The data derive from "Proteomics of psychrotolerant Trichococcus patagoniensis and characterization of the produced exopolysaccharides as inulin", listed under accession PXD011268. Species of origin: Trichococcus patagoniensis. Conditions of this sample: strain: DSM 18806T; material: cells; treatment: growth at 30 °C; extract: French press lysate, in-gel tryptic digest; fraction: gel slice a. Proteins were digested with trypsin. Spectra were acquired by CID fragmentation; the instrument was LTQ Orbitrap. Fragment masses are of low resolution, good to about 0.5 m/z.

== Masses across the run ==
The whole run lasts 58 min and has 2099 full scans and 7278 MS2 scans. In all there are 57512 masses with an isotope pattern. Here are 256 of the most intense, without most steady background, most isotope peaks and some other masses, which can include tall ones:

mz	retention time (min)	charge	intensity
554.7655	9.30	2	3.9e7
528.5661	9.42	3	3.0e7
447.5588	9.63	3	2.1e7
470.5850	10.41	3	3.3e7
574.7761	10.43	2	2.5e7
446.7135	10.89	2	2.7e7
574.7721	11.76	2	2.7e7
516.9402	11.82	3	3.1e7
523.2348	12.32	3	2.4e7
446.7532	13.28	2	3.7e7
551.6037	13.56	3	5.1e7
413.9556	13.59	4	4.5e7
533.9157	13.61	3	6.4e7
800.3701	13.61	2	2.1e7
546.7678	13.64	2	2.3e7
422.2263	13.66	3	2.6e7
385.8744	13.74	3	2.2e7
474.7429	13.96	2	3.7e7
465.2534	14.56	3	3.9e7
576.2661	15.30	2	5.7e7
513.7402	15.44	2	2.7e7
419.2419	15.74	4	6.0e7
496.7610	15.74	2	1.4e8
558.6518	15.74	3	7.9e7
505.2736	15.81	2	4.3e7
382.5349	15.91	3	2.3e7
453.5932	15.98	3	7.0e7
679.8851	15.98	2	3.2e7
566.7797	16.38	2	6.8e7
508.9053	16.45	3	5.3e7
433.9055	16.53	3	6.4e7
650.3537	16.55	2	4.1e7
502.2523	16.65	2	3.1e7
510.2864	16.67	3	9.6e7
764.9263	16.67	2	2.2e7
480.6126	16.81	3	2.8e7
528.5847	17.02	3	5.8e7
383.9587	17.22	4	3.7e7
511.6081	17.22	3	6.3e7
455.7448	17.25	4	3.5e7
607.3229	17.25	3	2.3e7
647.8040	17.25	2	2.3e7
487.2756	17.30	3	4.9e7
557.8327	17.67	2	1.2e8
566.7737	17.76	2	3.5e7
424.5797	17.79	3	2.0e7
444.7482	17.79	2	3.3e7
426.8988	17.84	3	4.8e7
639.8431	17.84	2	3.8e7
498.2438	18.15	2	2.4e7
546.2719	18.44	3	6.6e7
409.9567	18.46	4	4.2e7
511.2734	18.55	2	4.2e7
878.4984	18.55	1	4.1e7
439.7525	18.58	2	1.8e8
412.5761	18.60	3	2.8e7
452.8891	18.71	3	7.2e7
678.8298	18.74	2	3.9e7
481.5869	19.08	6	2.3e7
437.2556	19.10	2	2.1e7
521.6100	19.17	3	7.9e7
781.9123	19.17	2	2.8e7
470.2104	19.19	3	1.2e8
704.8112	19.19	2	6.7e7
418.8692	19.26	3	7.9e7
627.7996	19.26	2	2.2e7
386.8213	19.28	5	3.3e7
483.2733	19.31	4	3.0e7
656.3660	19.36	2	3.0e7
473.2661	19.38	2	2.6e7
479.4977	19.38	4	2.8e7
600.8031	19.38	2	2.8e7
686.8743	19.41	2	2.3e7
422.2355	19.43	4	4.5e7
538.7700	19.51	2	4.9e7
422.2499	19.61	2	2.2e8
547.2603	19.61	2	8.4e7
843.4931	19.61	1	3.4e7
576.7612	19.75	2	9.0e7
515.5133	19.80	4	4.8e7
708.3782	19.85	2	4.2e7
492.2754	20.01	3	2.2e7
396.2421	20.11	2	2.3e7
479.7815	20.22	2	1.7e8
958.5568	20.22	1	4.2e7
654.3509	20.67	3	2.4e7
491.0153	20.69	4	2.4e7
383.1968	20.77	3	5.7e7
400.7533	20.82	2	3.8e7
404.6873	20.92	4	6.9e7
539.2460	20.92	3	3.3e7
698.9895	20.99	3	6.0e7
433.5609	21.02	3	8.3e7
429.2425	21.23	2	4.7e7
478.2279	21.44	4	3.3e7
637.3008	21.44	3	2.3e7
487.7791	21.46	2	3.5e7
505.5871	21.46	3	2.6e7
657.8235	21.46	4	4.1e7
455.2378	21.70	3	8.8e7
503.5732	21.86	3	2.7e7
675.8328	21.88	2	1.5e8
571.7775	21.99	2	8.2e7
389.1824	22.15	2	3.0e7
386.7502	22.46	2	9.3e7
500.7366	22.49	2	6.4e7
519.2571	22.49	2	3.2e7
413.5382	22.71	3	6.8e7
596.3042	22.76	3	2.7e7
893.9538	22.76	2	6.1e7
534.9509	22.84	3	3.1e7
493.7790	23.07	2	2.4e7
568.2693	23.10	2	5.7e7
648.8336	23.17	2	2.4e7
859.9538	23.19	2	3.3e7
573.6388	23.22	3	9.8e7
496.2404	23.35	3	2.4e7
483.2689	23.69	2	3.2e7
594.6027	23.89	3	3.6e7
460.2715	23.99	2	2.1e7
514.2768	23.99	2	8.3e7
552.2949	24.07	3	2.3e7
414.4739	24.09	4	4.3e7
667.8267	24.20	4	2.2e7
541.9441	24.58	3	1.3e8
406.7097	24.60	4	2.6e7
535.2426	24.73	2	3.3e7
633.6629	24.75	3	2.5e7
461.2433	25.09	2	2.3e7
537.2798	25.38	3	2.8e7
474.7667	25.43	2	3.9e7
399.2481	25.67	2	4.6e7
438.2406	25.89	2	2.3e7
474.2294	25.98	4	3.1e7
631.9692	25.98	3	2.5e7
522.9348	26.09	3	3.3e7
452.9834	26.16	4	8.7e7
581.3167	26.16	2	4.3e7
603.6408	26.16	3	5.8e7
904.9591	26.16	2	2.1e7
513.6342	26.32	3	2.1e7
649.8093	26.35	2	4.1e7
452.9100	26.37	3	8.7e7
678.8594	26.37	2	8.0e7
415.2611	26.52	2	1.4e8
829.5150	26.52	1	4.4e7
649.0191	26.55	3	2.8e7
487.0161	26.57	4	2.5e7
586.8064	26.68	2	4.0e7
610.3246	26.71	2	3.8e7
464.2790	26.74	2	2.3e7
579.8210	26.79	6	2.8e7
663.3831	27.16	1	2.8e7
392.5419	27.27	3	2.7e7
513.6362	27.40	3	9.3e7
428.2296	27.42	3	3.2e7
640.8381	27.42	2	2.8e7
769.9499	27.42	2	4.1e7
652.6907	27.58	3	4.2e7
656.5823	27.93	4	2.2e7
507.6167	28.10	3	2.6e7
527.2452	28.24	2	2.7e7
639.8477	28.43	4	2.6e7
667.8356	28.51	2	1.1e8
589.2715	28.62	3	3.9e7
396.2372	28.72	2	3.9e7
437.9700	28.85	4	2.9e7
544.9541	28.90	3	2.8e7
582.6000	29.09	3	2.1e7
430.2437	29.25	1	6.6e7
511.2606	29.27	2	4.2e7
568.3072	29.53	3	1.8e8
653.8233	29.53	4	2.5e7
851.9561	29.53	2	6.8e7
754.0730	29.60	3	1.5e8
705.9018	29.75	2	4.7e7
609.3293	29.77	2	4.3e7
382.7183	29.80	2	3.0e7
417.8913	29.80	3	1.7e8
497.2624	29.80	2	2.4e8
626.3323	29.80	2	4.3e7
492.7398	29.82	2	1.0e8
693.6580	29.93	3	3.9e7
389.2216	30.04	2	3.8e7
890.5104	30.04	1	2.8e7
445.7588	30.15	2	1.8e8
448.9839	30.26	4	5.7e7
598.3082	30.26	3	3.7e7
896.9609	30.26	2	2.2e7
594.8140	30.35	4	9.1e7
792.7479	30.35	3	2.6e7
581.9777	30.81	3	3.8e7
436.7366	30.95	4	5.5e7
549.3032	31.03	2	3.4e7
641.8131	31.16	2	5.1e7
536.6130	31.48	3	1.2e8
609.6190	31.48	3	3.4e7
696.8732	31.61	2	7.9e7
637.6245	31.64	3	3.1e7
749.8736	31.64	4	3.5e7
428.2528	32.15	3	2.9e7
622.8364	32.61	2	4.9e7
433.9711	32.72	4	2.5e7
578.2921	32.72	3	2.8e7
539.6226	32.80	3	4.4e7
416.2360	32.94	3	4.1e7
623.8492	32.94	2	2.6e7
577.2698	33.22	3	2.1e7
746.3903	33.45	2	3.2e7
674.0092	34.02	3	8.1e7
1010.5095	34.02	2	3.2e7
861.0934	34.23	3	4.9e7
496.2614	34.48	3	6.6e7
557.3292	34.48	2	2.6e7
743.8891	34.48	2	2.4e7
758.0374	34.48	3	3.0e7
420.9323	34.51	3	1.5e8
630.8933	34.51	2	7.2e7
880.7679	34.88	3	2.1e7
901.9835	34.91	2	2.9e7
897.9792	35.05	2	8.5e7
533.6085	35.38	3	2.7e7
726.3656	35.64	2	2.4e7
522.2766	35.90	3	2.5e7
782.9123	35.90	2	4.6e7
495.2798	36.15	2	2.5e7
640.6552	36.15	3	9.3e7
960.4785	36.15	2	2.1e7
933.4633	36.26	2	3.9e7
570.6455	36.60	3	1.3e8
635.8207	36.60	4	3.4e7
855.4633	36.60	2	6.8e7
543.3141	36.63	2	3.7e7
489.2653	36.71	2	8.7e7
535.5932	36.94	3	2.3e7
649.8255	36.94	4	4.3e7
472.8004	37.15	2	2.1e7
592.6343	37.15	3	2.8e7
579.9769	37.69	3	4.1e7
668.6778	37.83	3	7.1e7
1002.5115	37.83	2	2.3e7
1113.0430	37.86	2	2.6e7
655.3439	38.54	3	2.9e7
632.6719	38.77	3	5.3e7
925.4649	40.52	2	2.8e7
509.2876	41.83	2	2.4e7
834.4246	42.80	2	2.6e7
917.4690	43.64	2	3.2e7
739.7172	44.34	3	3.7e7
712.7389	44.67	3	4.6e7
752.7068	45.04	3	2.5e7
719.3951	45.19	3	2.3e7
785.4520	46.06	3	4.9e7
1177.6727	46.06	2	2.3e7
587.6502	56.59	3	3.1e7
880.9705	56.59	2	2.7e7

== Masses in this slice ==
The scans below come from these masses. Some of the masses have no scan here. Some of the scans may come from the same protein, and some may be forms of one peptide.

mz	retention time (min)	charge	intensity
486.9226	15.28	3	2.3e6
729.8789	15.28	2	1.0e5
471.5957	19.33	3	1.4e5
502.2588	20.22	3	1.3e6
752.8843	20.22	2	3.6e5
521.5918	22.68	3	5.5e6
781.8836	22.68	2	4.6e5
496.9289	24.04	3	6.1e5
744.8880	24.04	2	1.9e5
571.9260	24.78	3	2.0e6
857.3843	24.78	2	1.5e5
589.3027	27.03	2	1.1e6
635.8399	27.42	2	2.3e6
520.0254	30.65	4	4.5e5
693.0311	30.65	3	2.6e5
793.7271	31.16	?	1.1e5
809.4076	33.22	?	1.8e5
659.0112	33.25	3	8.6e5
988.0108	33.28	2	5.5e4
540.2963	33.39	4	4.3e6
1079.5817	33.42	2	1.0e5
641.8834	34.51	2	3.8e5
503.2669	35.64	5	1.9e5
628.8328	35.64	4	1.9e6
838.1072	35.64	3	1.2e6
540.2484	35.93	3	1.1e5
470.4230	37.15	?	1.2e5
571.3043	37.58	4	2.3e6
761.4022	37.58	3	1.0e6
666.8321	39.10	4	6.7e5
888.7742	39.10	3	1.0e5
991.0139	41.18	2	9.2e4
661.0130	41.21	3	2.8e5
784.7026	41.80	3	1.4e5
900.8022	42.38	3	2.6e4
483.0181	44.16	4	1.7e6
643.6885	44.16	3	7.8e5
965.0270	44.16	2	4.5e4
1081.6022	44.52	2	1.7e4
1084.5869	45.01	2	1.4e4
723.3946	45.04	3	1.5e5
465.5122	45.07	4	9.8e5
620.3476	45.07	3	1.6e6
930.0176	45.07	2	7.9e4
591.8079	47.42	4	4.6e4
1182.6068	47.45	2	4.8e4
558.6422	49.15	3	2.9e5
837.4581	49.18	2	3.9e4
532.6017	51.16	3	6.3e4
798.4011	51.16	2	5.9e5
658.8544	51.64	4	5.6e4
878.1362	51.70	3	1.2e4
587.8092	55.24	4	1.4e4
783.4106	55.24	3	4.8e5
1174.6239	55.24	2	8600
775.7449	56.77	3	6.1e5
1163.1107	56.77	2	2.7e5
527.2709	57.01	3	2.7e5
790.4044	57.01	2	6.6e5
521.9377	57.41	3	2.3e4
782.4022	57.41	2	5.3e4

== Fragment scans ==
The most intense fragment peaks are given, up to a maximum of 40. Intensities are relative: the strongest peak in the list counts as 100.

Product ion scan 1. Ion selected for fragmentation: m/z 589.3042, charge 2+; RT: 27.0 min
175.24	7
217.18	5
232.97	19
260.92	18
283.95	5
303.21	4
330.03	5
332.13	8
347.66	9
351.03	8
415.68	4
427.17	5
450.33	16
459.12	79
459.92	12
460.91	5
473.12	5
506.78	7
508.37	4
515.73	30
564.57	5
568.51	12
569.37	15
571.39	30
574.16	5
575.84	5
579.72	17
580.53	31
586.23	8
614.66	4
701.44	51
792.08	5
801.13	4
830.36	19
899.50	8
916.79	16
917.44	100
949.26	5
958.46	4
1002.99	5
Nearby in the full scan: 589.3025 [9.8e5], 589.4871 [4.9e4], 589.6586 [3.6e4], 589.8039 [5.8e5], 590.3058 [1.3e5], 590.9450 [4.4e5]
Likeliest peptide: FLSEDPWKR, 99%
From: Pyruvate carboxylase (C8U37_10548, A0A2T5IMW3)
Identified fragments:
m/z 175.24: y1
m/z 303.21: y2
m/z 586.23: y4
m/z 701.44: y5
m/z 351.03: y5^2
m/z 830.36: y6
m/z 415.68: y6^2
m/z 917.44: y7
m/z 515.73: y8^2
m/z 260.92: b2
m/z 569.37: y4-NH3
m/z 899.50: y7-H2O
m/z 450.33: y7-H2O^2
m/z 506.78: y8-H2O^2
m/z 330.03: b3-H2O
m/z 574.16: b5-H2O
m/z 232.97: a2
m/z 459.12: y7^2 or b4-H2O
m/z 580.53: precursor-H2O^2

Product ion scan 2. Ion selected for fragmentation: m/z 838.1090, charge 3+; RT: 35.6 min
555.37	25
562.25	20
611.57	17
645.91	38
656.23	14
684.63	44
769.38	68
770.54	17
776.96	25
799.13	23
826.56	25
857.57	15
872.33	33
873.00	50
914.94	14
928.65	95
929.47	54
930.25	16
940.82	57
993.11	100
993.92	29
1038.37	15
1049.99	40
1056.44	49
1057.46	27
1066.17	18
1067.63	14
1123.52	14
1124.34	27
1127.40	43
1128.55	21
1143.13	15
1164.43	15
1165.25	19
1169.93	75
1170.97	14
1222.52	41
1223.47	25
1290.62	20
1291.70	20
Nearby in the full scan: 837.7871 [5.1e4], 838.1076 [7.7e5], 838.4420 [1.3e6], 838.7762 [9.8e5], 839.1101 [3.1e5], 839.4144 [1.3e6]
Likeliest peptide: ALTELKIPTVGVYAQEDEGSVHR, 99%
From: Pyruvate carboxylase (C8U37_10548, A0A2T5IMW3)
Identified fragments:
m/z 555.37: y5
m/z 799.13: y7
m/z 1056.44: y9
m/z 1127.40: y10
m/z 1290.62: y11
m/z 645.91: y11^2
m/z 872.33: y16^2
m/z 993.11: y18^2
m/z 1049.99: y19^2
m/z 1164.43: y21^2
m/z 776.96: y21^3
m/z 656.23: b6
m/z 769.38: b7
m/z 1123.52: b11
m/z 562.25: b11^2
m/z 1222.52: b12
m/z 857.57: b16^2
m/z 914.94: b17^2
m/z 1169.93: b22^2
m/z 1038.37: y9-H2O
m/z 684.63: b13-H2O^2 or y6
m/z 928.65: y8 or y17^2
m/z 770.54: b7 13C
m/z 1057.46: y9 13C
m/z 1128.55: y10 13C
m/z 1223.47: b12 13C
m/z 1291.70: y11 13C

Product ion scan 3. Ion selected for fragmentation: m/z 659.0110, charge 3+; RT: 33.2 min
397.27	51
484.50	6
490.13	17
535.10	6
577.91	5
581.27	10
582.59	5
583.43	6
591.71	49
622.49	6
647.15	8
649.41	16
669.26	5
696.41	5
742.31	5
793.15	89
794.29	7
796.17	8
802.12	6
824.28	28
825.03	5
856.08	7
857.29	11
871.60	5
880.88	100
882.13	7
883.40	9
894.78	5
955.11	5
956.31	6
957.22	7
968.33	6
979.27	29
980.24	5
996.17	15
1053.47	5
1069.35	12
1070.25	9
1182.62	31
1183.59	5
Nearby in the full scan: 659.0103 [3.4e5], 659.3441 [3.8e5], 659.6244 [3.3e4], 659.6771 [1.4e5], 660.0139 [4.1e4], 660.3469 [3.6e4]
Likeliest peptide: TLIIKLNSIGEPDSDGM[Oxidation]R, 99%
From: Pyruvate carboxylase (C8U37_10548, A0A2T5IMW3)
Identified fragments:
m/z 793.15: y7
m/z 397.27: y7^2
m/z 979.27: y9
m/z 647.15: y12^2
m/z 824.28: y15^2
m/z 880.88: y16^2
m/z 883.40: b8
m/z 1053.47: b10
m/z 1182.62: b11
m/z 591.71: b11^2
m/z 581.27: y5 or y11-H2O^2
m/z 794.29: y7 13C
m/z 980.24: y9 13C
m/z 1183.59: b11 13C

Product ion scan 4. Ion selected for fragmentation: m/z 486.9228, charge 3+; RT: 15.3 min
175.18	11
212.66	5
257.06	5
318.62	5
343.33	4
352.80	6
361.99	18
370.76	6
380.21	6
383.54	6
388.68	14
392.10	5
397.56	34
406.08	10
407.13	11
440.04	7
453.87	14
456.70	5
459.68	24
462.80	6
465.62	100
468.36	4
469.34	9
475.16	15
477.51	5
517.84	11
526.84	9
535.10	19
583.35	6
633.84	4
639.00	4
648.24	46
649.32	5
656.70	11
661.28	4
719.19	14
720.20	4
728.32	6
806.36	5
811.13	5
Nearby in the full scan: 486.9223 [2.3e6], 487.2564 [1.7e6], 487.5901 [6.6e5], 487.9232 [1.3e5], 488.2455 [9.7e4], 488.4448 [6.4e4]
Likeliest peptide: HKIC[Carbamidomethyl]NSALQLM[Oxidation]K, 99%
From: Pyruvate carboxylase (C8U37_10548, A0A2T5IMW3)
Identified fragments:
m/z 407.13: y3
m/z 535.10: y4
m/z 648.24: y5
m/z 719.19: y6
m/z 806.36: y7
m/z 661.28: y11^2
m/z 370.76: b6^2
m/z 811.13: b7
m/z 406.08: b7^2
m/z 462.80: b8^2
m/z 526.84: b9^2
m/z 583.35: b10^2
m/z 656.70: b11^2
m/z 453.87: b8-H2O^2
m/z 517.84: b9-H2O^2
m/z 397.56: b7-H2O^2 or b7-NH3^2
m/z 649.32: y5 13C
m/z 720.20: y6 13C

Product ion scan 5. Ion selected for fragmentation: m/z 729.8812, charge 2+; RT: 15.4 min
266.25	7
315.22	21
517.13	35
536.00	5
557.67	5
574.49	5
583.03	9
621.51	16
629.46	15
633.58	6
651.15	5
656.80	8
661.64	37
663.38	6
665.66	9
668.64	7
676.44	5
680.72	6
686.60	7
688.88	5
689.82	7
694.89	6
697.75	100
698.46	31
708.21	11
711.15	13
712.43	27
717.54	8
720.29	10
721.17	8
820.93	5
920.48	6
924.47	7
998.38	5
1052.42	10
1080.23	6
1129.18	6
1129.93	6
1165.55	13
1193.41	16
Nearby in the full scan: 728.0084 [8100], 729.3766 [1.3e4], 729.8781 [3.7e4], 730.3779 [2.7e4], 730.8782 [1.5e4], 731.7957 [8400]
Likeliest peptide: HKIC[Carbamidomethyl]NSALQLM[Oxidation]K, 99%
From: Pyruvate carboxylase (C8U37_10548, A0A2T5IMW3)
Identified fragments:
m/z 920.48: y8
m/z 1193.41: y10
m/z 661.64: y11^2
m/z 266.25: b2
m/z 924.47: b8
m/z 1052.42: b9
m/z 1165.55: b10
m/z 656.80: b11^2
m/z 517.13: y4-H2O

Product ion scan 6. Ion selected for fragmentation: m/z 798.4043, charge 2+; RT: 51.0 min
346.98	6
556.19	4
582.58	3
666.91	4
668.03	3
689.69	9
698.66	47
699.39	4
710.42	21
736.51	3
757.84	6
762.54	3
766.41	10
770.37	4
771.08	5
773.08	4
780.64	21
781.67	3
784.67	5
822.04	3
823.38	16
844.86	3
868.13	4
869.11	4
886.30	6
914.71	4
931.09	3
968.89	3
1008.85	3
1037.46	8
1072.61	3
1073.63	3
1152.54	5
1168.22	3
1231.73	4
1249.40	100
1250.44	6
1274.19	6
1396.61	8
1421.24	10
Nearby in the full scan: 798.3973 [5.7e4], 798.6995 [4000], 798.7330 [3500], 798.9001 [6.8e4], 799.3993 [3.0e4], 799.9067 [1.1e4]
Likeliest peptide: AQM[Oxidation]PDTLLQM[Oxidation]LFR, 99%
From: Pyruvate carboxylase (C8U37_10548, A0A2T5IMW3)
Identified fragments:
m/z 710.42: y5
m/z 823.38: y6
m/z 1037.46: y8
m/z 1152.54: y9
m/z 1249.40: y10
m/z 1396.61: y11
m/z 698.66: y11^2
m/z 346.98: b3
m/z 773.08: b7
m/z 886.30: b8
m/z 689.69: y11-H2O^2
m/z 1250.44: y10 13C

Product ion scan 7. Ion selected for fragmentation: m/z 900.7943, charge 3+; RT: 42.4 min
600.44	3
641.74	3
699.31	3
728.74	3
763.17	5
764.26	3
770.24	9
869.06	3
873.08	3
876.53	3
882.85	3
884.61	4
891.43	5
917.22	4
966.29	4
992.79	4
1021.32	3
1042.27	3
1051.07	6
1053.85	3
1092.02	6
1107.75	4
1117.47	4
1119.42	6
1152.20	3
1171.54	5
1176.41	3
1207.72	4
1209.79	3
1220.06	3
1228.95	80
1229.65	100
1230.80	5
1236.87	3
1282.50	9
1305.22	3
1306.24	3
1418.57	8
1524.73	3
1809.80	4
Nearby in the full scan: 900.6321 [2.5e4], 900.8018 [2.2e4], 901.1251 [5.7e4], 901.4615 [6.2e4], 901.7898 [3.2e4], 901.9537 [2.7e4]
Likeliest peptide: ARSEALAAFGSDEIYVEKYIQDPK, 99%
From: Pyruvate carboxylase (C8U37_10548, A0A2T5IMW3)
Identified fragments:
m/z 763.17: y6
m/z 891.43: y7
m/z 1119.42: y9
m/z 1282.50: y10
m/z 641.74: y10^2
m/z 1524.73: y12
m/z 1236.87: y22^2
m/z 699.31: b7
m/z 770.24: b8
m/z 917.22: b9
m/z 1176.41: b12
m/z 1418.57: b14
m/z 1809.80: b17
m/z 1051.07: b19^2
m/z 1171.54: b21^2
m/z 1228.95: b22^2
m/z 1220.06: b22-H2O^2
m/z 764.26: y6 13C

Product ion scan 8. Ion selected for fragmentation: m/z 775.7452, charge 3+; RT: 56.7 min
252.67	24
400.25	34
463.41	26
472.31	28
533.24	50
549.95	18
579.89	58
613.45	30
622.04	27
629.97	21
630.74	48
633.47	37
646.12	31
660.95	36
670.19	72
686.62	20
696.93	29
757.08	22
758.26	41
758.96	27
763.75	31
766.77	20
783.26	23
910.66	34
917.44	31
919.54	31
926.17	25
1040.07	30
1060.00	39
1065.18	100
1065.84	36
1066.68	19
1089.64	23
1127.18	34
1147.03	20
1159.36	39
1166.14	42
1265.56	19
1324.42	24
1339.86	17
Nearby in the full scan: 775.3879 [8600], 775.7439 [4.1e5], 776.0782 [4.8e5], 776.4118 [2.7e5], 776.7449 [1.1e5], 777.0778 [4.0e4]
Likeliest peptide: LDAGNGFQGTVVTPFFDSLLVK, 60%
From: Pyruvate carboxylase (C8U37_10548, A0A2T5IMW3), if the peptide is right
Identified fragments:
m/z 472.31: y4
m/z 533.24: y9^2
m/z 1265.56: y11
m/z 633.47: y11^2
m/z 1159.36: b12
m/z 630.74: b13^2
m/z 622.04: b13-H2O^2
m/z 670.19: b14-H2O^2

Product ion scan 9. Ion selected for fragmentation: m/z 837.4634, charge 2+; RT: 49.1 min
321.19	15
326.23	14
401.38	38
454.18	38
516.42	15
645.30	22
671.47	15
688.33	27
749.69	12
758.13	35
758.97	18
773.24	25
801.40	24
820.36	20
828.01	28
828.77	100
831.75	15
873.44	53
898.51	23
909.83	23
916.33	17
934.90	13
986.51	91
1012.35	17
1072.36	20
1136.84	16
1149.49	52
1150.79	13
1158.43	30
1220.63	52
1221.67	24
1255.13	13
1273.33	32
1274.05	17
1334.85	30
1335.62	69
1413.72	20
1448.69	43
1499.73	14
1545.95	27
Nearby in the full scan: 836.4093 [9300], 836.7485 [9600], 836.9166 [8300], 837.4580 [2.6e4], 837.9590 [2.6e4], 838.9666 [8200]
Likeliest peptide: KPIDAYLDIEDLIR, 99%
From: Pyruvate carboxylase (C8U37_10548, A0A2T5IMW3)
Identified fragments:
m/z 516.42: y4
m/z 645.30: y5
m/z 873.44: y7
m/z 986.51: y8
m/z 1149.49: y9
m/z 1220.63: y10
m/z 1335.62: y11
m/z 1448.69: y12
m/z 1545.95: y13
m/z 454.18: b4
m/z 688.33: b6
m/z 801.40: b7
m/z 916.33: b8
m/z 1158.43: b10
m/z 1499.73: b13
m/z 321.19: b3-H2O
m/z 898.51: b8-H2O
m/z 401.38: y3 or b7^2
m/z 828.77: precursor-H2O^2
m/z 1221.67: y10 13C

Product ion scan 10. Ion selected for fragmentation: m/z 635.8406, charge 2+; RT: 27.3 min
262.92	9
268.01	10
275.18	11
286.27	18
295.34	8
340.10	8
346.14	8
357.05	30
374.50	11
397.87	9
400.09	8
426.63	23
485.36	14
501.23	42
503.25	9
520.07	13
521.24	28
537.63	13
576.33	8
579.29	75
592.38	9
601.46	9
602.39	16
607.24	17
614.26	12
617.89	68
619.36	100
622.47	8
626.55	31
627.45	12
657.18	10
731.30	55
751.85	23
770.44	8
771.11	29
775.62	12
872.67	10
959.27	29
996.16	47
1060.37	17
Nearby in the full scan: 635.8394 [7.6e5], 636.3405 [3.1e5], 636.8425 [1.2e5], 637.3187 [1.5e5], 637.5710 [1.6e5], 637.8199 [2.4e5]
Likeliest peptide: IPTDIVMPEQK, 99%
From: Pyruvate carboxylase (C8U37_10548, A0A2T5IMW3)
Identified fragments:
m/z 275.18: y2
m/z 501.23: y4
m/z 731.30: y6
m/z 959.27: y8
m/z 1060.37: y9
m/z 579.29: y10^2
m/z 770.44: b7
m/z 996.16: b9
m/z 614.26: y5-H2O
m/z 626.55: precursor-H2O^2

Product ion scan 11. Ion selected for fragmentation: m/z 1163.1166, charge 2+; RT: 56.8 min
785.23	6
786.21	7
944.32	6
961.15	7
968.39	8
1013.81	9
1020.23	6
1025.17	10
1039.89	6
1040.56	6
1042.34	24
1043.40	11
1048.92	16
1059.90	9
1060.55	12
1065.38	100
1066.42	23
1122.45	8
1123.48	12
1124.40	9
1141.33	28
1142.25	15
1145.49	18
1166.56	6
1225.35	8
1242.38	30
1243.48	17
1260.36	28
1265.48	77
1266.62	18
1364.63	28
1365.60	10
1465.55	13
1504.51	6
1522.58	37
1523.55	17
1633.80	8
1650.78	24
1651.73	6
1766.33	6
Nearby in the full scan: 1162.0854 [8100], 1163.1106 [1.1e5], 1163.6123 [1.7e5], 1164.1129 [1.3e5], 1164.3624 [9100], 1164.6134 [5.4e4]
Likeliest peptide: LDAGNGFQGTVVTPFFDSLLVK, 99%
From: Pyruvate carboxylase (C8U37_10548, A0A2T5IMW3)
Identified fragments:
m/z 968.39: y8
m/z 1065.38: y9
m/z 1166.56: y10
m/z 1265.48: y11
m/z 1364.63: y12
m/z 1465.55: y13
m/z 1522.58: y14
m/z 1650.78: y15
m/z 1013.81: y19^2
m/z 1048.92: y20^2
m/z 961.15: b10
m/z 1060.55: b11
m/z 1260.36: b13
m/z 1504.51: b15
m/z 1039.89: y20-H2O^2
m/z 785.23: b8-H2O
m/z 786.21: b8-NH3
m/z 944.32: b10-NH3
m/z 1042.34: b11-H2O
m/z 1141.33: b12-H2O
m/z 1242.38: b13-H2O
m/z 1633.80: b16-H2O or y15-NH3
m/z 1043.40: b11-H2O 13C
m/z 1066.42: y9 13C
m/z 1142.25: b12-H2O 13C
m/z 1266.62: y11 13C
m/z 1365.60: y12 13C
m/z 1523.55: y14 13C

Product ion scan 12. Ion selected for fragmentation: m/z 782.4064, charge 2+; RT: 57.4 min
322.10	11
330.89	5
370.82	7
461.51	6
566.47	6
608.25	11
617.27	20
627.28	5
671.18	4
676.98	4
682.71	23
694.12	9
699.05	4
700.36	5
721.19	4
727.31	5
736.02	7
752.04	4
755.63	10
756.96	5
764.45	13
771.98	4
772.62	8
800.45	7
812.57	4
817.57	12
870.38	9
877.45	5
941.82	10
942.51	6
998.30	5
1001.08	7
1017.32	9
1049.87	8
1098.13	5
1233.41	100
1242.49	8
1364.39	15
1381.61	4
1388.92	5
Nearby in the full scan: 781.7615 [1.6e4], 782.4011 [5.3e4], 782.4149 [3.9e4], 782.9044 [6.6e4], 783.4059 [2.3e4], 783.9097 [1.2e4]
Likeliest peptide: AQMPDTLLQMLFR, 99%
From: Pyruvate carboxylase (C8U37_10548, A0A2T5IMW3)
Identified fragments:
m/z 322.10: y2
m/z 694.12: y5
m/z 1233.41: y10
m/z 617.27: y10^2
m/z 1364.39: y11
m/z 682.71: y11^2
m/z 330.89: b3
m/z 870.38: b8
m/z 998.30: b9
m/z 1242.49: b11
m/z 608.25: y10-H2O^2
m/z 627.28: b6-NH3

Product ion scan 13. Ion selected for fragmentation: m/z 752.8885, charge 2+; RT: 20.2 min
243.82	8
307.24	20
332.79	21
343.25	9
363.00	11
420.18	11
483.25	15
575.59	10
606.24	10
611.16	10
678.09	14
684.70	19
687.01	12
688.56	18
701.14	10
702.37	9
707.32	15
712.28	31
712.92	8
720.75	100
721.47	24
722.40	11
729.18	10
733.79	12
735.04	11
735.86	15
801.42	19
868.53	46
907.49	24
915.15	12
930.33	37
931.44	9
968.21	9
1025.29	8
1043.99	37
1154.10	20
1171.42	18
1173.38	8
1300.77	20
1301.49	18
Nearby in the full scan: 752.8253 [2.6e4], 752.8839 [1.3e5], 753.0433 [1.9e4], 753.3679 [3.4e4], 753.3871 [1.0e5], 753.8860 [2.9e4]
Likeliest peptide: M[Oxidation]GEQIEVQIEKGK, 99%
From: Pyruvate carboxylase (C8U37_10548, A0A2T5IMW3)
Identified fragments:
m/z 801.42: y7
m/z 930.33: y8
m/z 1171.42: y10
m/z 1300.77: y11
m/z 1173.38: b10
m/z 1301.49: b11
m/z 1025.29: y9-H2O

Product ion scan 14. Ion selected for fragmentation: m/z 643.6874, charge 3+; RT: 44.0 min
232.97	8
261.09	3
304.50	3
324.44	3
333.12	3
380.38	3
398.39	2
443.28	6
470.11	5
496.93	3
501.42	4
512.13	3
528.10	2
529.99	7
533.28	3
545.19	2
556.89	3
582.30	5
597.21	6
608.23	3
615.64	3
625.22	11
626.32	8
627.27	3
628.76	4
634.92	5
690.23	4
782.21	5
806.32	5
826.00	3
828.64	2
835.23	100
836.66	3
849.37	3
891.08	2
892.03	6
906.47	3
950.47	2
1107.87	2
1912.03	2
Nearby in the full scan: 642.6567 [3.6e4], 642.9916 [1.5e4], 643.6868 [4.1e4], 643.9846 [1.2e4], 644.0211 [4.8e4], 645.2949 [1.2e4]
Likeliest peptide: FIGPSLEHLDIFGDKIK, 90%
From: Pyruvate carboxylase (C8U37_10548, A0A2T5IMW3)
Identified fragments:
m/z 806.32: y14^2
m/z 835.23: y15^2
m/z 261.09: b2
m/z 826.00: y15-H2O^2
m/z 597.21: b6-H2O
m/z 232.97: a2

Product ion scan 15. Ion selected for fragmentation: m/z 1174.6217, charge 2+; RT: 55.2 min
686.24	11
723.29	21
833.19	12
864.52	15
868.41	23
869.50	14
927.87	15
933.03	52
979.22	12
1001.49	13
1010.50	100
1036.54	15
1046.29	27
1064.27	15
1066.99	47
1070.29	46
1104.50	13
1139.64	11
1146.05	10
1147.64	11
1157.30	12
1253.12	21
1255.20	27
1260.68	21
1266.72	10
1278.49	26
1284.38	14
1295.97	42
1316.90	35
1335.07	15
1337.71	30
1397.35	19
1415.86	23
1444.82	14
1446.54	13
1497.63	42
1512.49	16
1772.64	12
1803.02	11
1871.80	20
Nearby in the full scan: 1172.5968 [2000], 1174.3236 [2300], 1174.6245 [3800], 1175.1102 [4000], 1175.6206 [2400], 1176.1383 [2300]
Likeliest peptide: TNIPFMFNVITHPIFVSGDAK, 90%
From: Pyruvate carboxylase (C8U37_10548, A0A2T5IMW3)
Identified fragments:
m/z 723.29: y7
m/z 933.03: y9
m/z 1070.29: y10
m/z 1284.38: y12
m/z 1497.63: y14
m/z 1010.50: y18^2
m/z 1066.99: y19^2
m/z 1064.27: b9
m/z 1278.49: b11
m/z 1512.49: b13
m/z 1772.64: b15
m/z 1871.80: b16
m/z 1001.49: y18-H2O^2
m/z 686.24: b6-H2O
m/z 833.19: b7-H2O
m/z 1046.29: b9-H2O

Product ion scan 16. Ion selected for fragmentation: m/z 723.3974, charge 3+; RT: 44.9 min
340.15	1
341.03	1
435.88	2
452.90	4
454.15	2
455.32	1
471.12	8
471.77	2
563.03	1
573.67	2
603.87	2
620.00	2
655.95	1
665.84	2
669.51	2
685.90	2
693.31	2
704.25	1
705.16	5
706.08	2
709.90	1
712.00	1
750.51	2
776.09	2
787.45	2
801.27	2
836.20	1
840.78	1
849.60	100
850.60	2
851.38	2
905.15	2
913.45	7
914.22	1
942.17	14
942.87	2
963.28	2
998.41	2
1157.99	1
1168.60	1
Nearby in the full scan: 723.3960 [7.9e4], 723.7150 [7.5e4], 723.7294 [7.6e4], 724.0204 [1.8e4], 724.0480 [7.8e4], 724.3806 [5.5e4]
Likeliest peptide: GDLGQPTGGFPERLQEIILK, 90%
From: Pyruvate carboxylase (C8U37_10548, A0A2T5IMW3)
Identified fragments:
m/z 801.27: y14^2
m/z 849.60: y15^2
m/z 942.17: y17^2
m/z 998.41: y18^2
m/z 471.12: b5

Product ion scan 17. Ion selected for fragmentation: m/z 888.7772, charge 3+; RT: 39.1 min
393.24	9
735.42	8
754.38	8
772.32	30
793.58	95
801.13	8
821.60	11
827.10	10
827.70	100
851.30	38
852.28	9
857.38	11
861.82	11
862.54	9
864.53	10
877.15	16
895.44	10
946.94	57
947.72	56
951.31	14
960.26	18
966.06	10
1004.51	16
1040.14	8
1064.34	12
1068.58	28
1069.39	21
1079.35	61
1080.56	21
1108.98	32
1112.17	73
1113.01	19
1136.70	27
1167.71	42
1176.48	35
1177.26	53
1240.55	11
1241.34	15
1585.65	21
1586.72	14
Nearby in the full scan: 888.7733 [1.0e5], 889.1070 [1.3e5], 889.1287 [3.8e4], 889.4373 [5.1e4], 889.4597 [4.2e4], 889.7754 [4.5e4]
Likeliest peptide: IAKESGADGIHPGYGFLSENIDFAR, 99%
From: Pyruvate carboxylase (C8U37_10548, A0A2T5IMW3)
Identified fragments:
m/z 393.24: y3
m/z 735.42: y6
m/z 951.31: y8
m/z 1064.34: y9
m/z 1585.65: y14
m/z 793.58: y14^2
m/z 861.82: y15^2
m/z 946.94: y17^2
m/z 1004.51: y18^2
m/z 1040.14: y19^2
m/z 1068.58: y20^2
m/z 1112.17: y21^2
m/z 1240.55: y23^2
m/z 827.70: y23^3
m/z 851.30: y24^3
m/z 772.32: b8
m/z 857.38: b17^2
m/z 1136.70: b22^2
m/z 1079.35: b11 or b21^2
m/z 1176.48: b12 or y22^2
m/z 1586.72: y14 13C

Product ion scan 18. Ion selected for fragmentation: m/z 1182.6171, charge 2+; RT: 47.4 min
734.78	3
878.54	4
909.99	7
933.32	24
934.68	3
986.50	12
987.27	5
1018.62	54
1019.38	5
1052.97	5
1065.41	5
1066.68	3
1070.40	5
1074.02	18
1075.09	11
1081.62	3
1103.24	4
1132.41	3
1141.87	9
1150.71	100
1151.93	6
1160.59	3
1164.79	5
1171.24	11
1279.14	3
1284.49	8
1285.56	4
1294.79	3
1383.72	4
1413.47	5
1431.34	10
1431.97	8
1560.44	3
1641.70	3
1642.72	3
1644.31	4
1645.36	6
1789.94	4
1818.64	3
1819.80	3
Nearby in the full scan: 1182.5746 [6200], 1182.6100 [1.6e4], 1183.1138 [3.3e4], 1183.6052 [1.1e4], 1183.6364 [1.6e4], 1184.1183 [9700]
Against scan 15, the neutral mass is about 15.99 Da heavier. Shared peaks include that scan's y9, y10 and y12. Moved by the same mass, divided by the ion's charge: scan 15's y18^2 to 1018.62.
Likeliest peptide: TNIPFM[Oxidation]FNVITHPIFVSGDAK, 99%
From: Pyruvate carboxylase (C8U37_10548, A0A2T5IMW3)
Identified fragments:
m/z 933.32: y9
m/z 1070.40: y10
m/z 1171.24: y11
m/z 1284.49: y12
m/z 1383.72: y13
m/z 1018.62: y18^2
m/z 1431.34: b12
m/z 1641.70: b14
m/z 1074.02: b19^2
m/z 1413.47: b12-H2O
m/z 1285.56: y12 13C
m/z 1642.72: b14 13C

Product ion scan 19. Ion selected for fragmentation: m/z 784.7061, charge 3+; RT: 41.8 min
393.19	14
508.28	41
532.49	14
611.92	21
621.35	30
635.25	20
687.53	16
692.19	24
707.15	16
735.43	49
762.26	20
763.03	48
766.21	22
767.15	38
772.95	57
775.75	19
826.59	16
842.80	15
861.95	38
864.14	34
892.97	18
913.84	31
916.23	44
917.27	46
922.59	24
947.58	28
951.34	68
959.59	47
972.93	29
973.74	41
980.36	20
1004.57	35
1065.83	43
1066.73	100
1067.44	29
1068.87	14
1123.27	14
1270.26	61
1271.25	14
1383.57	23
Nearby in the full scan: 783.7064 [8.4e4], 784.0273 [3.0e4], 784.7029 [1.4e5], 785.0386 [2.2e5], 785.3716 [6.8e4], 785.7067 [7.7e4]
Against scan 17, this peptide measures about 312.21 Da lighter. Shared peaks include scan 17's y3, y6, y8, y15^2, y18^2 and y20^2. Moved by the same mass, divided by the ion's charge: scan 17's b22^2 to 980.36 (b19^2 here).
Likeliest peptide: ESGADGIHPGYGFLSENIDFAR, 99%
From: Pyruvate carboxylase (C8U37_10548, A0A2T5IMW3)
Identified fragments:
m/z 393.19: y3
m/z 508.28: y4
m/z 621.35: y5
m/z 735.43: y6
m/z 951.34: y8
m/z 635.25: y11^2
m/z 861.95: y15^2
m/z 1004.57: y18^2
m/z 1068.87: y20^2
m/z 767.15: b8
m/z 922.59: b18^2
m/z 980.36: b19^2
m/z 1383.57: b14-H2O
m/z 692.19: b14-H2O^2
m/z 913.84: b18-H2O^2
m/z 864.14: y7 or b9

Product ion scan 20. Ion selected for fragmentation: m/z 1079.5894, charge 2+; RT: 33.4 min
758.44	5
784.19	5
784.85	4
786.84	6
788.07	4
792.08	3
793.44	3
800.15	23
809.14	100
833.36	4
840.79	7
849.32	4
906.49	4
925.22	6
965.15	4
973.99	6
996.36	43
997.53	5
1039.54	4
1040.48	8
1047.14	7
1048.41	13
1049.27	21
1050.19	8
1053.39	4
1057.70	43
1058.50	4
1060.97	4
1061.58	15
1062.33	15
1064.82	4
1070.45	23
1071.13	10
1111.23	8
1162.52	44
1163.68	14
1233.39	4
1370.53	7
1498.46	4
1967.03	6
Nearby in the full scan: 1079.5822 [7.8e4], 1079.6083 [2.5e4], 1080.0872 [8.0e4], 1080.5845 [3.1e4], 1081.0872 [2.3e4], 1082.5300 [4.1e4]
Likeliest peptide: VLLTDTTFRDAHQSLLATR, 99%
From: Pyruvate carboxylase (C8U37_10548, A0A2T5IMW3)
Identified fragments:
m/z 925.22: y8
m/z 996.36: y9
m/z 1111.23: y10
m/z 758.44: y13^2
m/z 809.14: y14^2
m/z 1162.52: b10
m/z 1233.39: b11
m/z 1370.53: b12
m/z 1498.46: b13
m/z 800.15: y14-H2O^2 or y14-NH3^2
m/z 1070.45: precursor-H2O^2
m/z 997.53: y9 13C
m/z 1163.68: b10 13C

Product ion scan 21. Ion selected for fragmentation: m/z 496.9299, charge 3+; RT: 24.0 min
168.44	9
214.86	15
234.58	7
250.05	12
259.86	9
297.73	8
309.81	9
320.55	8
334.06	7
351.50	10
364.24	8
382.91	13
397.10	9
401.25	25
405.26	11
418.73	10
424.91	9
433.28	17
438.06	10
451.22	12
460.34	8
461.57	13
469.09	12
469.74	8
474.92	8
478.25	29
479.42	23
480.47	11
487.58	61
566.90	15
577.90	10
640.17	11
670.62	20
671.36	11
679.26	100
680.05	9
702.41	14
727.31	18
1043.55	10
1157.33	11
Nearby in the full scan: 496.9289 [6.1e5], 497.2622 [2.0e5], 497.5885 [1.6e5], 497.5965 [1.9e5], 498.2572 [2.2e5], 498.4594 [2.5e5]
Likeliest peptide: MGEQIEVQIEKGK, 99%
From: Pyruvate carboxylase (C8U37_10548, A0A2T5IMW3)
Identified fragments:
m/z 702.41: y6
m/z 351.50: y6^2
m/z 401.25: y7^2
m/z 1043.55: y9
m/z 679.26: y12^2
m/z 1157.33: b10

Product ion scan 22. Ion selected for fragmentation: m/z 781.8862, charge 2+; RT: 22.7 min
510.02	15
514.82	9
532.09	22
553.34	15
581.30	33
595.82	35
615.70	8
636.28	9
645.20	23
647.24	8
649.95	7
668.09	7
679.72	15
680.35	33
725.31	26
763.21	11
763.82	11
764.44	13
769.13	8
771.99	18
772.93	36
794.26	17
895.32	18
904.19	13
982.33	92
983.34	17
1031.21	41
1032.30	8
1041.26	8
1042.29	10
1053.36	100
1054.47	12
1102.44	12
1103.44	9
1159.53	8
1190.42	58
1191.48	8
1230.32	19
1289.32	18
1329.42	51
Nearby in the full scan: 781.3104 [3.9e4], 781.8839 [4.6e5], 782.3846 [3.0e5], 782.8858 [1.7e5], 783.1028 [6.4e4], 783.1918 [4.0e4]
Likeliest peptide: LC[Carbamidomethyl]VHASTFDQAVSK, 99%
From: Pyruvate carboxylase (C8U37_10548, A0A2T5IMW3)
Identified fragments:
m/z 532.09: y5
m/z 647.24: y6
m/z 794.26: y7
m/z 895.32: y8
m/z 982.33: y9
m/z 1053.36: y10
m/z 1190.42: y11
m/z 595.82: y11^2
m/z 645.20: y12^2
m/z 725.31: y13^2
m/z 510.02: b4
m/z 581.30: b5
m/z 668.09: b6
m/z 769.13: b7
m/z 1031.21: b9
m/z 1230.32: b11
m/z 615.70: b11^2
m/z 1329.42: b12
m/z 636.28: y12-H2O^2
m/z 649.95: b6-H2O
m/z 772.93: precursor-H2O^2
m/z 983.34: y9 13C
m/z 1032.30: b9 13C
m/z 1054.47: y10 13C
m/z 1191.48: y11 13C

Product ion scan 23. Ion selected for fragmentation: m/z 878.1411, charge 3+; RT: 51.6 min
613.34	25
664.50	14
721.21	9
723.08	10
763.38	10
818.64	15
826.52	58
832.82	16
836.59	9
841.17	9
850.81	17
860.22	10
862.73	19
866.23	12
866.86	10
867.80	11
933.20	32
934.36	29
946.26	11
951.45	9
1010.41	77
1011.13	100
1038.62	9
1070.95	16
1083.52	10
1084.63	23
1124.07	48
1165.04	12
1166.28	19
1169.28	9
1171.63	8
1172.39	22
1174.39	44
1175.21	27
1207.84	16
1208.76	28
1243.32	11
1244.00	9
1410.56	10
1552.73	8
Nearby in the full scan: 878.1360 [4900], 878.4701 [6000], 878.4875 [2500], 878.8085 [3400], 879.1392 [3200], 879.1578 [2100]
Likeliest peptide: GVKTNIPFMFNVITHPIFVSGDAK, 90%
From: Pyruvate carboxylase (C8U37_10548, A0A2T5IMW3)
Identified fragments:
m/z 836.59: y8
m/z 933.20: y9
m/z 1171.63: y11
m/z 1010.41: y18^2
m/z 1124.07: y20^2
m/z 1174.39: y21^2
m/z 826.52: y22^3
m/z 613.34: b6
m/z 850.81: b15^2
m/z 1244.00: b23^2

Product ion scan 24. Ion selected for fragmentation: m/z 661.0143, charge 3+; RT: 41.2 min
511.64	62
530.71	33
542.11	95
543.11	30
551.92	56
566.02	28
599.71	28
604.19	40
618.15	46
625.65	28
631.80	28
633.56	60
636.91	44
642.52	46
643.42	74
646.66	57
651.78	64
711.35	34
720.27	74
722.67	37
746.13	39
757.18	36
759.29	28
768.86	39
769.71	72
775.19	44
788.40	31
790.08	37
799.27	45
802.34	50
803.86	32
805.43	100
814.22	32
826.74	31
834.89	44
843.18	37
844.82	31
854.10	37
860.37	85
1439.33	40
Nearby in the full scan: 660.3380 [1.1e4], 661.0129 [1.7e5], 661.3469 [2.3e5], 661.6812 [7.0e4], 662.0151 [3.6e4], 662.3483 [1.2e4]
Likeliest peptide: TMQYIGNITVNGFPGIQK, 90%
From: Pyruvate carboxylase (C8U37_10548, A0A2T5IMW3)
Identified fragments:
m/z 542.11: y5
m/z 746.13: y7
m/z 860.37: y8
m/z 530.71: y10^2
m/z 636.91: b5
m/z 511.64: b9^2
m/z 618.15: b11^2
m/z 646.66: b12^2
m/z 1439.33: b13
m/z 720.27: b13^2
m/z 768.86: b14^2
m/z 854.10: b16^2
m/z 711.35: b13-H2O^2
m/z 844.82: b16-H2O^2
m/z 543.11: y5 13C

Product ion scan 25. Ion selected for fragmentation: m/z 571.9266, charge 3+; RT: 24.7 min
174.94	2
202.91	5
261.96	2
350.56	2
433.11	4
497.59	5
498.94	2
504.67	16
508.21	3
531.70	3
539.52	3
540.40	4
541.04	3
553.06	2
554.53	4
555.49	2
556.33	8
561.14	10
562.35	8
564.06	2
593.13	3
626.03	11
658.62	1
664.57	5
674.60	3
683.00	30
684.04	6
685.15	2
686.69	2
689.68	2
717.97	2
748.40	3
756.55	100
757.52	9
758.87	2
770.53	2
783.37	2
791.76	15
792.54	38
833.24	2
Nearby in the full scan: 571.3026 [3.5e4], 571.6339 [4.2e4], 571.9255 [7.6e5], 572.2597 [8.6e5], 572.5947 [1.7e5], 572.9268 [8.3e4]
Likeliest peptide: MAFNEQEAREGFER, 99%
From: Pyruvate carboxylase (C8U37_10548, A0A2T5IMW3)
Identified fragments:
m/z 508.21: y4
m/z 561.14: y9^2
m/z 626.03: y10^2
m/z 683.00: y11^2
m/z 756.55: y12^2
m/z 504.67: y12^3
m/z 791.76: y13^2
m/z 202.91: b2
m/z 593.13: b5
m/z 770.53: b13^2
m/z 833.24: b7-NH3

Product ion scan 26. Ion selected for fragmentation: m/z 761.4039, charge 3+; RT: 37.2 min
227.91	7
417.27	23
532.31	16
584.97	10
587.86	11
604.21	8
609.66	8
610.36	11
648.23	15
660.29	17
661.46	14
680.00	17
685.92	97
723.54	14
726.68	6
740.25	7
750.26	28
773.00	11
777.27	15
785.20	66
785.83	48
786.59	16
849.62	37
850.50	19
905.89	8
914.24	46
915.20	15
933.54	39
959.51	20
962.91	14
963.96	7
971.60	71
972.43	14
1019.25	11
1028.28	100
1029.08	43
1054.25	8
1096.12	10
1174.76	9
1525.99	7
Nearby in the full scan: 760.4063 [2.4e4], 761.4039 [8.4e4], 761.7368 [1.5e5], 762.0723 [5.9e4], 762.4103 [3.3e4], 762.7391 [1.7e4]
Likeliest peptide: NILDEKGPAAVSQWIKDQNR, 99%
From: Pyruvate carboxylase (C8U37_10548, A0A2T5IMW3)
Identified fragments:
m/z 417.27: y3
m/z 532.31: y4
m/z 660.29: y5
m/z 959.51: y7
m/z 1174.76: y9
m/z 587.86: y9^2
m/z 785.20: y14^2
m/z 849.62: y15^2
m/z 914.24: y16^2
m/z 609.66: y16^3
m/z 971.60: y17^2
m/z 648.23: y17^3
m/z 1028.28: y18^2
m/z 685.92: y18^3
m/z 723.54: y19^3
m/z 227.91: b2
m/z 933.54: b17^2
m/z 1019.25: y18-H2O^2
m/z 962.91: y17-H2O^2 or y17-NH3^2

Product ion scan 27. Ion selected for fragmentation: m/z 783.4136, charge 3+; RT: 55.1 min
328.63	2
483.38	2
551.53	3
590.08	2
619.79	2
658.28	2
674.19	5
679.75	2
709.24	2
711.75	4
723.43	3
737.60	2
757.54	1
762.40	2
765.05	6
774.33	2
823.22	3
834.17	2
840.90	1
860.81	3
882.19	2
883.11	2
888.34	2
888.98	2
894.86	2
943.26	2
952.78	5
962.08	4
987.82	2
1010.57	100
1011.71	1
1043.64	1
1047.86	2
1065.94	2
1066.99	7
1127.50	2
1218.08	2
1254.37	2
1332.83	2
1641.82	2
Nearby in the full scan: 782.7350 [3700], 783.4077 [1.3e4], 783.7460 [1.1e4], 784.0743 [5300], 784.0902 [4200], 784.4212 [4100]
Same neutral mass as scan 15, at another charge and at about the same time. The peaks in common include scan 15's y7, y18^2 and y19^2.
Likeliest peptide: TNIPFMFNVITHPIFVSGDAK, 90%
From: Pyruvate carboxylase (C8U37_10548, A0A2T5IMW3)
Identified fragments:
m/z 723.43: y7
m/z 823.22: y15^2
m/z 888.34: y16^2
m/z 962.08: y17^2
m/z 1010.57: y18^2
m/z 674.19: y18^3
m/z 1066.99: y19^2
m/z 711.75: y19^3
m/z 483.38: b8^2

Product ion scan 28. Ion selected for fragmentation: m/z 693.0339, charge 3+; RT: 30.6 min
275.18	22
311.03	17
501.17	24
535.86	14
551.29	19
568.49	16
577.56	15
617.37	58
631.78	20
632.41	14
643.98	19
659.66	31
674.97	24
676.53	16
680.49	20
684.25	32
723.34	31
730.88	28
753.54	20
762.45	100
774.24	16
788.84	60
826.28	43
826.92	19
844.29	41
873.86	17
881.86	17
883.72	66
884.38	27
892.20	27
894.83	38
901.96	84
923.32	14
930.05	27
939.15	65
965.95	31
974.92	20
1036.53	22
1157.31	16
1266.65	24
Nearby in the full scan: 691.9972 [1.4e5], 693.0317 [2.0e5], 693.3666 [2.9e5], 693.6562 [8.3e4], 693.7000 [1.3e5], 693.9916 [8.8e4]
Likeliest peptide: FYDKPRIPTDIVMPEQK, 99%
From: Pyruvate carboxylase (C8U37_10548, A0A2T5IMW3)
Identified fragments:
m/z 275.18: y2
m/z 501.17: y4
m/z 632.41: y5
m/z 844.29: y7
m/z 1157.31: y10
m/z 762.45: y13^2
m/z 826.28: y14^2
m/z 883.72: y15^2
m/z 643.98: y16^3
m/z 311.03: b2
m/z 617.37: b10^2
m/z 723.34: b12^2
m/z 788.84: b13^2
m/z 901.96: b15^2
m/z 753.54: y13-H2O^2
m/z 965.95: b16^2 or y16^2

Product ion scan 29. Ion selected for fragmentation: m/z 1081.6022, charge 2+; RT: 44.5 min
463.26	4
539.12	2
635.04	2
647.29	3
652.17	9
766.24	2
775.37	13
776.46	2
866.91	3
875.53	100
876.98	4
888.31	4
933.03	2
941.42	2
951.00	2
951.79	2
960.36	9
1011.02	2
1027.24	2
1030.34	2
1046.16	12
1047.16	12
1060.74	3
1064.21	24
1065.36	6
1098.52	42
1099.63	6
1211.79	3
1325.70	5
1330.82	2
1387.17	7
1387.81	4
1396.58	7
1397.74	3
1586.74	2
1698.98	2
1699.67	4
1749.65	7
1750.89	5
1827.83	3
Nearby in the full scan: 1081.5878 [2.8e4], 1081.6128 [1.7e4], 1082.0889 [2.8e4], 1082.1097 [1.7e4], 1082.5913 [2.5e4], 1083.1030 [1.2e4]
Likeliest peptide: EIGIPQQANIPLIGAAIQC[Carbamidomethyl]R, 99%
From: Pyruvate carboxylase (C8U37_10548, A0A2T5IMW3)
Identified fragments:
m/z 463.26: y3
m/z 647.29: y5
m/z 775.37: y7
m/z 888.31: y8
m/z 1098.52: y10
m/z 1211.79: y11
m/z 1325.70: y12
m/z 1396.58: y13
m/z 875.53: y16^2
m/z 960.36: y18^2
m/z 1064.21: b10
m/z 1387.81: b13
m/z 1586.74: b16
m/z 1699.67: b17
m/z 1827.83: b18
m/z 776.46: y7 13C
m/z 1065.36: b10 13C
m/z 1099.63: y10 13C
m/z 1397.74: y13 13C

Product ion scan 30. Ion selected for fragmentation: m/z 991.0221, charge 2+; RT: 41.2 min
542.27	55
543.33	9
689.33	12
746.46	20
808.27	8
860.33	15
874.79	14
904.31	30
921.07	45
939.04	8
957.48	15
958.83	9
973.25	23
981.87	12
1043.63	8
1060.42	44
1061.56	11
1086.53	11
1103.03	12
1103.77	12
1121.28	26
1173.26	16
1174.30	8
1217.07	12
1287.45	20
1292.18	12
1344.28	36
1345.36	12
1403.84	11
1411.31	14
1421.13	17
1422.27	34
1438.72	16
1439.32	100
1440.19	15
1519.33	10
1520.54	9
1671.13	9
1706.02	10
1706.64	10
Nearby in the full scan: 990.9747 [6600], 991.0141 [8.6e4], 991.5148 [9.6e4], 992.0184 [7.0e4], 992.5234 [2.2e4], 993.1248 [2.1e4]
Same neutral mass as scan 24, in a different charge state and at about the same time. Shared peaks include scan 24's b13, y5 and y8.
Likeliest peptide: TMQYIGNITVNGFPGIQK, 99%
From: Pyruvate carboxylase (C8U37_10548, A0A2T5IMW3)
Identified fragments:
m/z 542.27: y5
m/z 689.33: y6
m/z 860.33: y8
m/z 1060.42: y10
m/z 1173.26: y11
m/z 1287.45: y12
m/z 1344.28: y13
m/z 874.79: y16^2
m/z 808.27: b7
m/z 921.07: b8
m/z 1121.28: b10
m/z 1292.18: b12
m/z 1439.32: b13
m/z 1706.64: b16
m/z 904.31: b8-NH3
m/z 981.87: precursor-H2O^2
m/z 543.33: y5 13C
m/z 1061.56: y10 13C
m/z 1174.30: y11 13C
m/z 1345.36: y13 13C
m/z 1440.19: b13 13C

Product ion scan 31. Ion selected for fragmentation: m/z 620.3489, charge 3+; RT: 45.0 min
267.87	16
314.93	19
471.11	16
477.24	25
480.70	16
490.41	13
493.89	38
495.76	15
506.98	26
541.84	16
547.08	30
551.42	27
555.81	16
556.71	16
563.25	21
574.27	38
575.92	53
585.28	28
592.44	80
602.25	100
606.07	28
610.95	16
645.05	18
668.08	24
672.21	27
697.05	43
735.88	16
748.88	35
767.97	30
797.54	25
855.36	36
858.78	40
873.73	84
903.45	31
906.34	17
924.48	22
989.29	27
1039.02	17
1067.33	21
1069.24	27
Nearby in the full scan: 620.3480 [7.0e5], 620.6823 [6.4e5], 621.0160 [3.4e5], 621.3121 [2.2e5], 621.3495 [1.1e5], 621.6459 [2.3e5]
Likeliest peptide: GKKPIDAYLDIEDLIR, 90%
From: Pyruvate carboxylase (C8U37_10548, A0A2T5IMW3)
Identified fragments:
m/z 610.95: y10^2
m/z 551.42: b10^2
m/z 672.21: b12^2
m/z 493.89: y8^2 or b9^2
m/z 873.73: y7 or b8

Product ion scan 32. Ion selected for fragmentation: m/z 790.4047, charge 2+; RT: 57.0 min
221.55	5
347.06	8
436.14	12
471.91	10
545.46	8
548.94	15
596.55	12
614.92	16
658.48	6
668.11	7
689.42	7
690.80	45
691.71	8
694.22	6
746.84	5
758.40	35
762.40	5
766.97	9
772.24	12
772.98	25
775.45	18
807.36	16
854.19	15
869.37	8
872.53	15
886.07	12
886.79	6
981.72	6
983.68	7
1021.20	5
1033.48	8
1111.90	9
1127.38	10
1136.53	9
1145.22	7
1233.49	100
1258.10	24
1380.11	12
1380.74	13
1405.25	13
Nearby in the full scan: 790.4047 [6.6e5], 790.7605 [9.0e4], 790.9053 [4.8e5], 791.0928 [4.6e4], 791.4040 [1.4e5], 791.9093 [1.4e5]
Against scan 6, this peptide measures about 16.00 Da lighter. Shared peaks include scan 6's b3, b7 and b8. Shifted by that mass: scan 6's y5 to 694.22, y6 to 807.36, y9 to 1136.53, y10 to 1233.49, y11 to 1380.74.
Likeliest peptide: AQM[Oxidation]PDTLLQMLFR, 99%
From: Pyruvate carboxylase (C8U37_10548, A0A2T5IMW3)
Identified fragments:
m/z 694.22: y5
m/z 807.36: y6
m/z 1136.53: y9
m/z 1233.49: y10
m/z 1380.74: y11
m/z 690.80: y11^2
m/z 347.06: b3
m/z 772.98: b7
m/z 886.07: b8
m/z 1145.22: b10
m/z 869.37: b8-NH3
m/z 1127.38: b10-H2O

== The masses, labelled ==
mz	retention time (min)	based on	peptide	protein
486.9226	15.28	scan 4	HKIC[Carbamidomethyl]NSALQLM[Oxidation]K	Pyruvate carboxylase (A0A2T5IMW3)
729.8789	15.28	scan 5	HKIC[Carbamidomethyl]NSALQLM[Oxidation]K	Pyruvate carboxylase (A0A2T5IMW3)
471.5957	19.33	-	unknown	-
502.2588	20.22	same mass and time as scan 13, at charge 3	M[Oxidation]GEQIEVQIEKGK	Pyruvate carboxylase (A0A2T5IMW3)
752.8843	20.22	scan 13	M[Oxidation]GEQIEVQIEKGK	Pyruvate carboxylase (A0A2T5IMW3)
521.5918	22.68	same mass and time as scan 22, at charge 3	LC[Carbamidomethyl]VHASTFDQAVSK	Pyruvate carboxylase (A0A2T5IMW3)
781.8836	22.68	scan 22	LC[Carbamidomethyl]VHASTFDQAVSK	Pyruvate carboxylase (A0A2T5IMW3)
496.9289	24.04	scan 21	MGEQIEVQIEKGK	Pyruvate carboxylase (A0A2T5IMW3)
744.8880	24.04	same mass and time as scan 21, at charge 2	MGEQIEVQIEKGK	Pyruvate carboxylase (A0A2T5IMW3)
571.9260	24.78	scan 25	MAFNEQEAREGFER	Pyruvate carboxylase (A0A2T5IMW3)
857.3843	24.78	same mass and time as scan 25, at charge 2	MAFNEQEAREGFER	Pyruvate carboxylase (A0A2T5IMW3)
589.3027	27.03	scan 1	FLSEDPWKR	Pyruvate carboxylase (A0A2T5IMW3)
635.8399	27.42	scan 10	IPTDIVMPEQK	Pyruvate carboxylase (A0A2T5IMW3)
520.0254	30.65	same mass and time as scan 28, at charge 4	FYDKPRIPTDIVMPEQK	Pyruvate carboxylase (A0A2T5IMW3)
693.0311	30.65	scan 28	FYDKPRIPTDIVMPEQK	Pyruvate carboxylase (A0A2T5IMW3)
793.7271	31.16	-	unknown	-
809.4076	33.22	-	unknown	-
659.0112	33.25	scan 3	TLIIKLNSIGEPDSDGM[Oxidation]R	Pyruvate carboxylase (A0A2T5IMW3)
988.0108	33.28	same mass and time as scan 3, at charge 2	TLIIKLNSIGEPDSDGM[Oxidation]R	Pyruvate carboxylase (A0A2T5IMW3)
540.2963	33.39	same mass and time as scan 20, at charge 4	VLLTDTTFRDAHQSLLATR	Pyruvate carboxylase (A0A2T5IMW3)
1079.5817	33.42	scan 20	VLLTDTTFRDAHQSLLATR	Pyruvate carboxylase (A0A2T5IMW3)
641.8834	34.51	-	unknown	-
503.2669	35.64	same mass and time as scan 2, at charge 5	ALTELKIPTVGVYAQEDEGSVHR	Pyruvate carboxylase (A0A2T5IMW3)
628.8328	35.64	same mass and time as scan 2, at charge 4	ALTELKIPTVGVYAQEDEGSVHR	Pyruvate carboxylase (A0A2T5IMW3)
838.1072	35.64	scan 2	ALTELKIPTVGVYAQEDEGSVHR	Pyruvate carboxylase (A0A2T5IMW3)
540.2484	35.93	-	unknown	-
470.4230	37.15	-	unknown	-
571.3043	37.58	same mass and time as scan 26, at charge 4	NILDEKGPAAVSQWIKDQNR	Pyruvate carboxylase (A0A2T5IMW3)
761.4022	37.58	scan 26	NILDEKGPAAVSQWIKDQNR	Pyruvate carboxylase (A0A2T5IMW3)
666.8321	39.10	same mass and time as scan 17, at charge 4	IAKESGADGIHPGYGFLSENIDFAR	Pyruvate carboxylase (A0A2T5IMW3)
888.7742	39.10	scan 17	IAKESGADGIHPGYGFLSENIDFAR	Pyruvate carboxylase (A0A2T5IMW3)
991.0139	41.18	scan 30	TMQYIGNITVNGFPGIQK	Pyruvate carboxylase (A0A2T5IMW3)
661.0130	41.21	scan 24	TMQYIGNITVNGFPGIQK	Pyruvate carboxylase (A0A2T5IMW3)
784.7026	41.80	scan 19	ESGADGIHPGYGFLSENIDFAR	Pyruvate carboxylase (A0A2T5IMW3)
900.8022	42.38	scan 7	ARSEALAAFGSDEIYVEKYIQDPK	Pyruvate carboxylase (A0A2T5IMW3)
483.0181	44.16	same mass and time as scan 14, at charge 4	FIGPSLEHLDIFGDKIK	Pyruvate carboxylase (A0A2T5IMW3)
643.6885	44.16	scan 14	FIGPSLEHLDIFGDKIK	Pyruvate carboxylase (A0A2T5IMW3)
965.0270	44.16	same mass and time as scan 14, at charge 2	FIGPSLEHLDIFGDKIK	Pyruvate carboxylase (A0A2T5IMW3)
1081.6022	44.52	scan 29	EIGIPQQANIPLIGAAIQC[Carbamidomethyl]R	Pyruvate carboxylase (A0A2T5IMW3)
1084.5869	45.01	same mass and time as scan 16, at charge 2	GDLGQPTGGFPERLQEIILK	Pyruvate carboxylase (A0A2T5IMW3)
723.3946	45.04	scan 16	GDLGQPTGGFPERLQEIILK	Pyruvate carboxylase (A0A2T5IMW3)
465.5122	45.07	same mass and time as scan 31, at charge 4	GKKPIDAYLDIEDLIR	Pyruvate carboxylase (A0A2T5IMW3)
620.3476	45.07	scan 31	GKKPIDAYLDIEDLIR	Pyruvate carboxylase (A0A2T5IMW3)
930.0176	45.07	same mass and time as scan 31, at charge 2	GKKPIDAYLDIEDLIR	Pyruvate carboxylase (A0A2T5IMW3)
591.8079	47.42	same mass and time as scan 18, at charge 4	TNIPFM[Oxidation]FNVITHPIFVSGDAK	Pyruvate carboxylase (A0A2T5IMW3)
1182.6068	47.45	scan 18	TNIPFM[Oxidation]FNVITHPIFVSGDAK	Pyruvate carboxylase (A0A2T5IMW3)
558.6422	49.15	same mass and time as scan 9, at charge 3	KPIDAYLDIEDLIR	Pyruvate carboxylase (A0A2T5IMW3)
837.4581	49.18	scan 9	KPIDAYLDIEDLIR	Pyruvate carboxylase (A0A2T5IMW3)
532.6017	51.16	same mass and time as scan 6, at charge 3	AQM[Oxidation]PDTLLQM[Oxidation]LFR	Pyruvate carboxylase (A0A2T5IMW3)
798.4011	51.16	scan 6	AQM[Oxidation]PDTLLQM[Oxidation]LFR	Pyruvate carboxylase (A0A2T5IMW3)
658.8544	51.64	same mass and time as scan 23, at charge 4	GVKTNIPFMFNVITHPIFVSGDAK	Pyruvate carboxylase (A0A2T5IMW3)
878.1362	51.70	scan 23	GVKTNIPFMFNVITHPIFVSGDAK	Pyruvate carboxylase (A0A2T5IMW3)
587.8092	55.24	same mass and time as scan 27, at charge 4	TNIPFMFNVITHPIFVSGDAK	Pyruvate carboxylase (A0A2T5IMW3)
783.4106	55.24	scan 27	TNIPFMFNVITHPIFVSGDAK	Pyruvate carboxylase (A0A2T5IMW3)
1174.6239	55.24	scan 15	TNIPFMFNVITHPIFVSGDAK	Pyruvate carboxylase (A0A2T5IMW3)
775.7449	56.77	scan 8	LDAGNGFQGTVVTPFFDSLLVK (uncertain)	Pyruvate carboxylase (A0A2T5IMW3), if the peptide is right
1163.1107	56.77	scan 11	LDAGNGFQGTVVTPFFDSLLVK	Pyruvate carboxylase (A0A2T5IMW3)
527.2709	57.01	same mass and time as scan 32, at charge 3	AQM[Oxidation]PDTLLQMLFR	Pyruvate carboxylase (A0A2T5IMW3)
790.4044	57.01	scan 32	AQM[Oxidation]PDTLLQMLFR	Pyruvate carboxylase (A0A2T5IMW3)
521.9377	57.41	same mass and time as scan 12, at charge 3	AQMPDTLLQMLFR	Pyruvate carboxylase (A0A2T5IMW3)
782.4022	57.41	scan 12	AQMPDTLLQMLFR	Pyruvate carboxylase (A0A2T5IMW3)

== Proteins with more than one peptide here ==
- Scans 1, 2, 3, 4, 5, 6, 7, 9, 10, 11, 12, 13, 14, 15, 16, 17, 18, 19, 20, 21, 22, 23, 24, 25, 26, 27, 28, 29, 30, 31 and 32: 24 peptides of Pyruvate carboxylase (C8U37_10548, A0A2T5IMW3). These scans cover residues 19-41, 53-93, 102-118, 170-207, 253-264, 323-342, 372-407, 419-442, 465-482, 487-503, 509-547, 584-592, 598-610, 913-932 and 1007-1037 of its 1143 residues. Scan 8 may belong here too.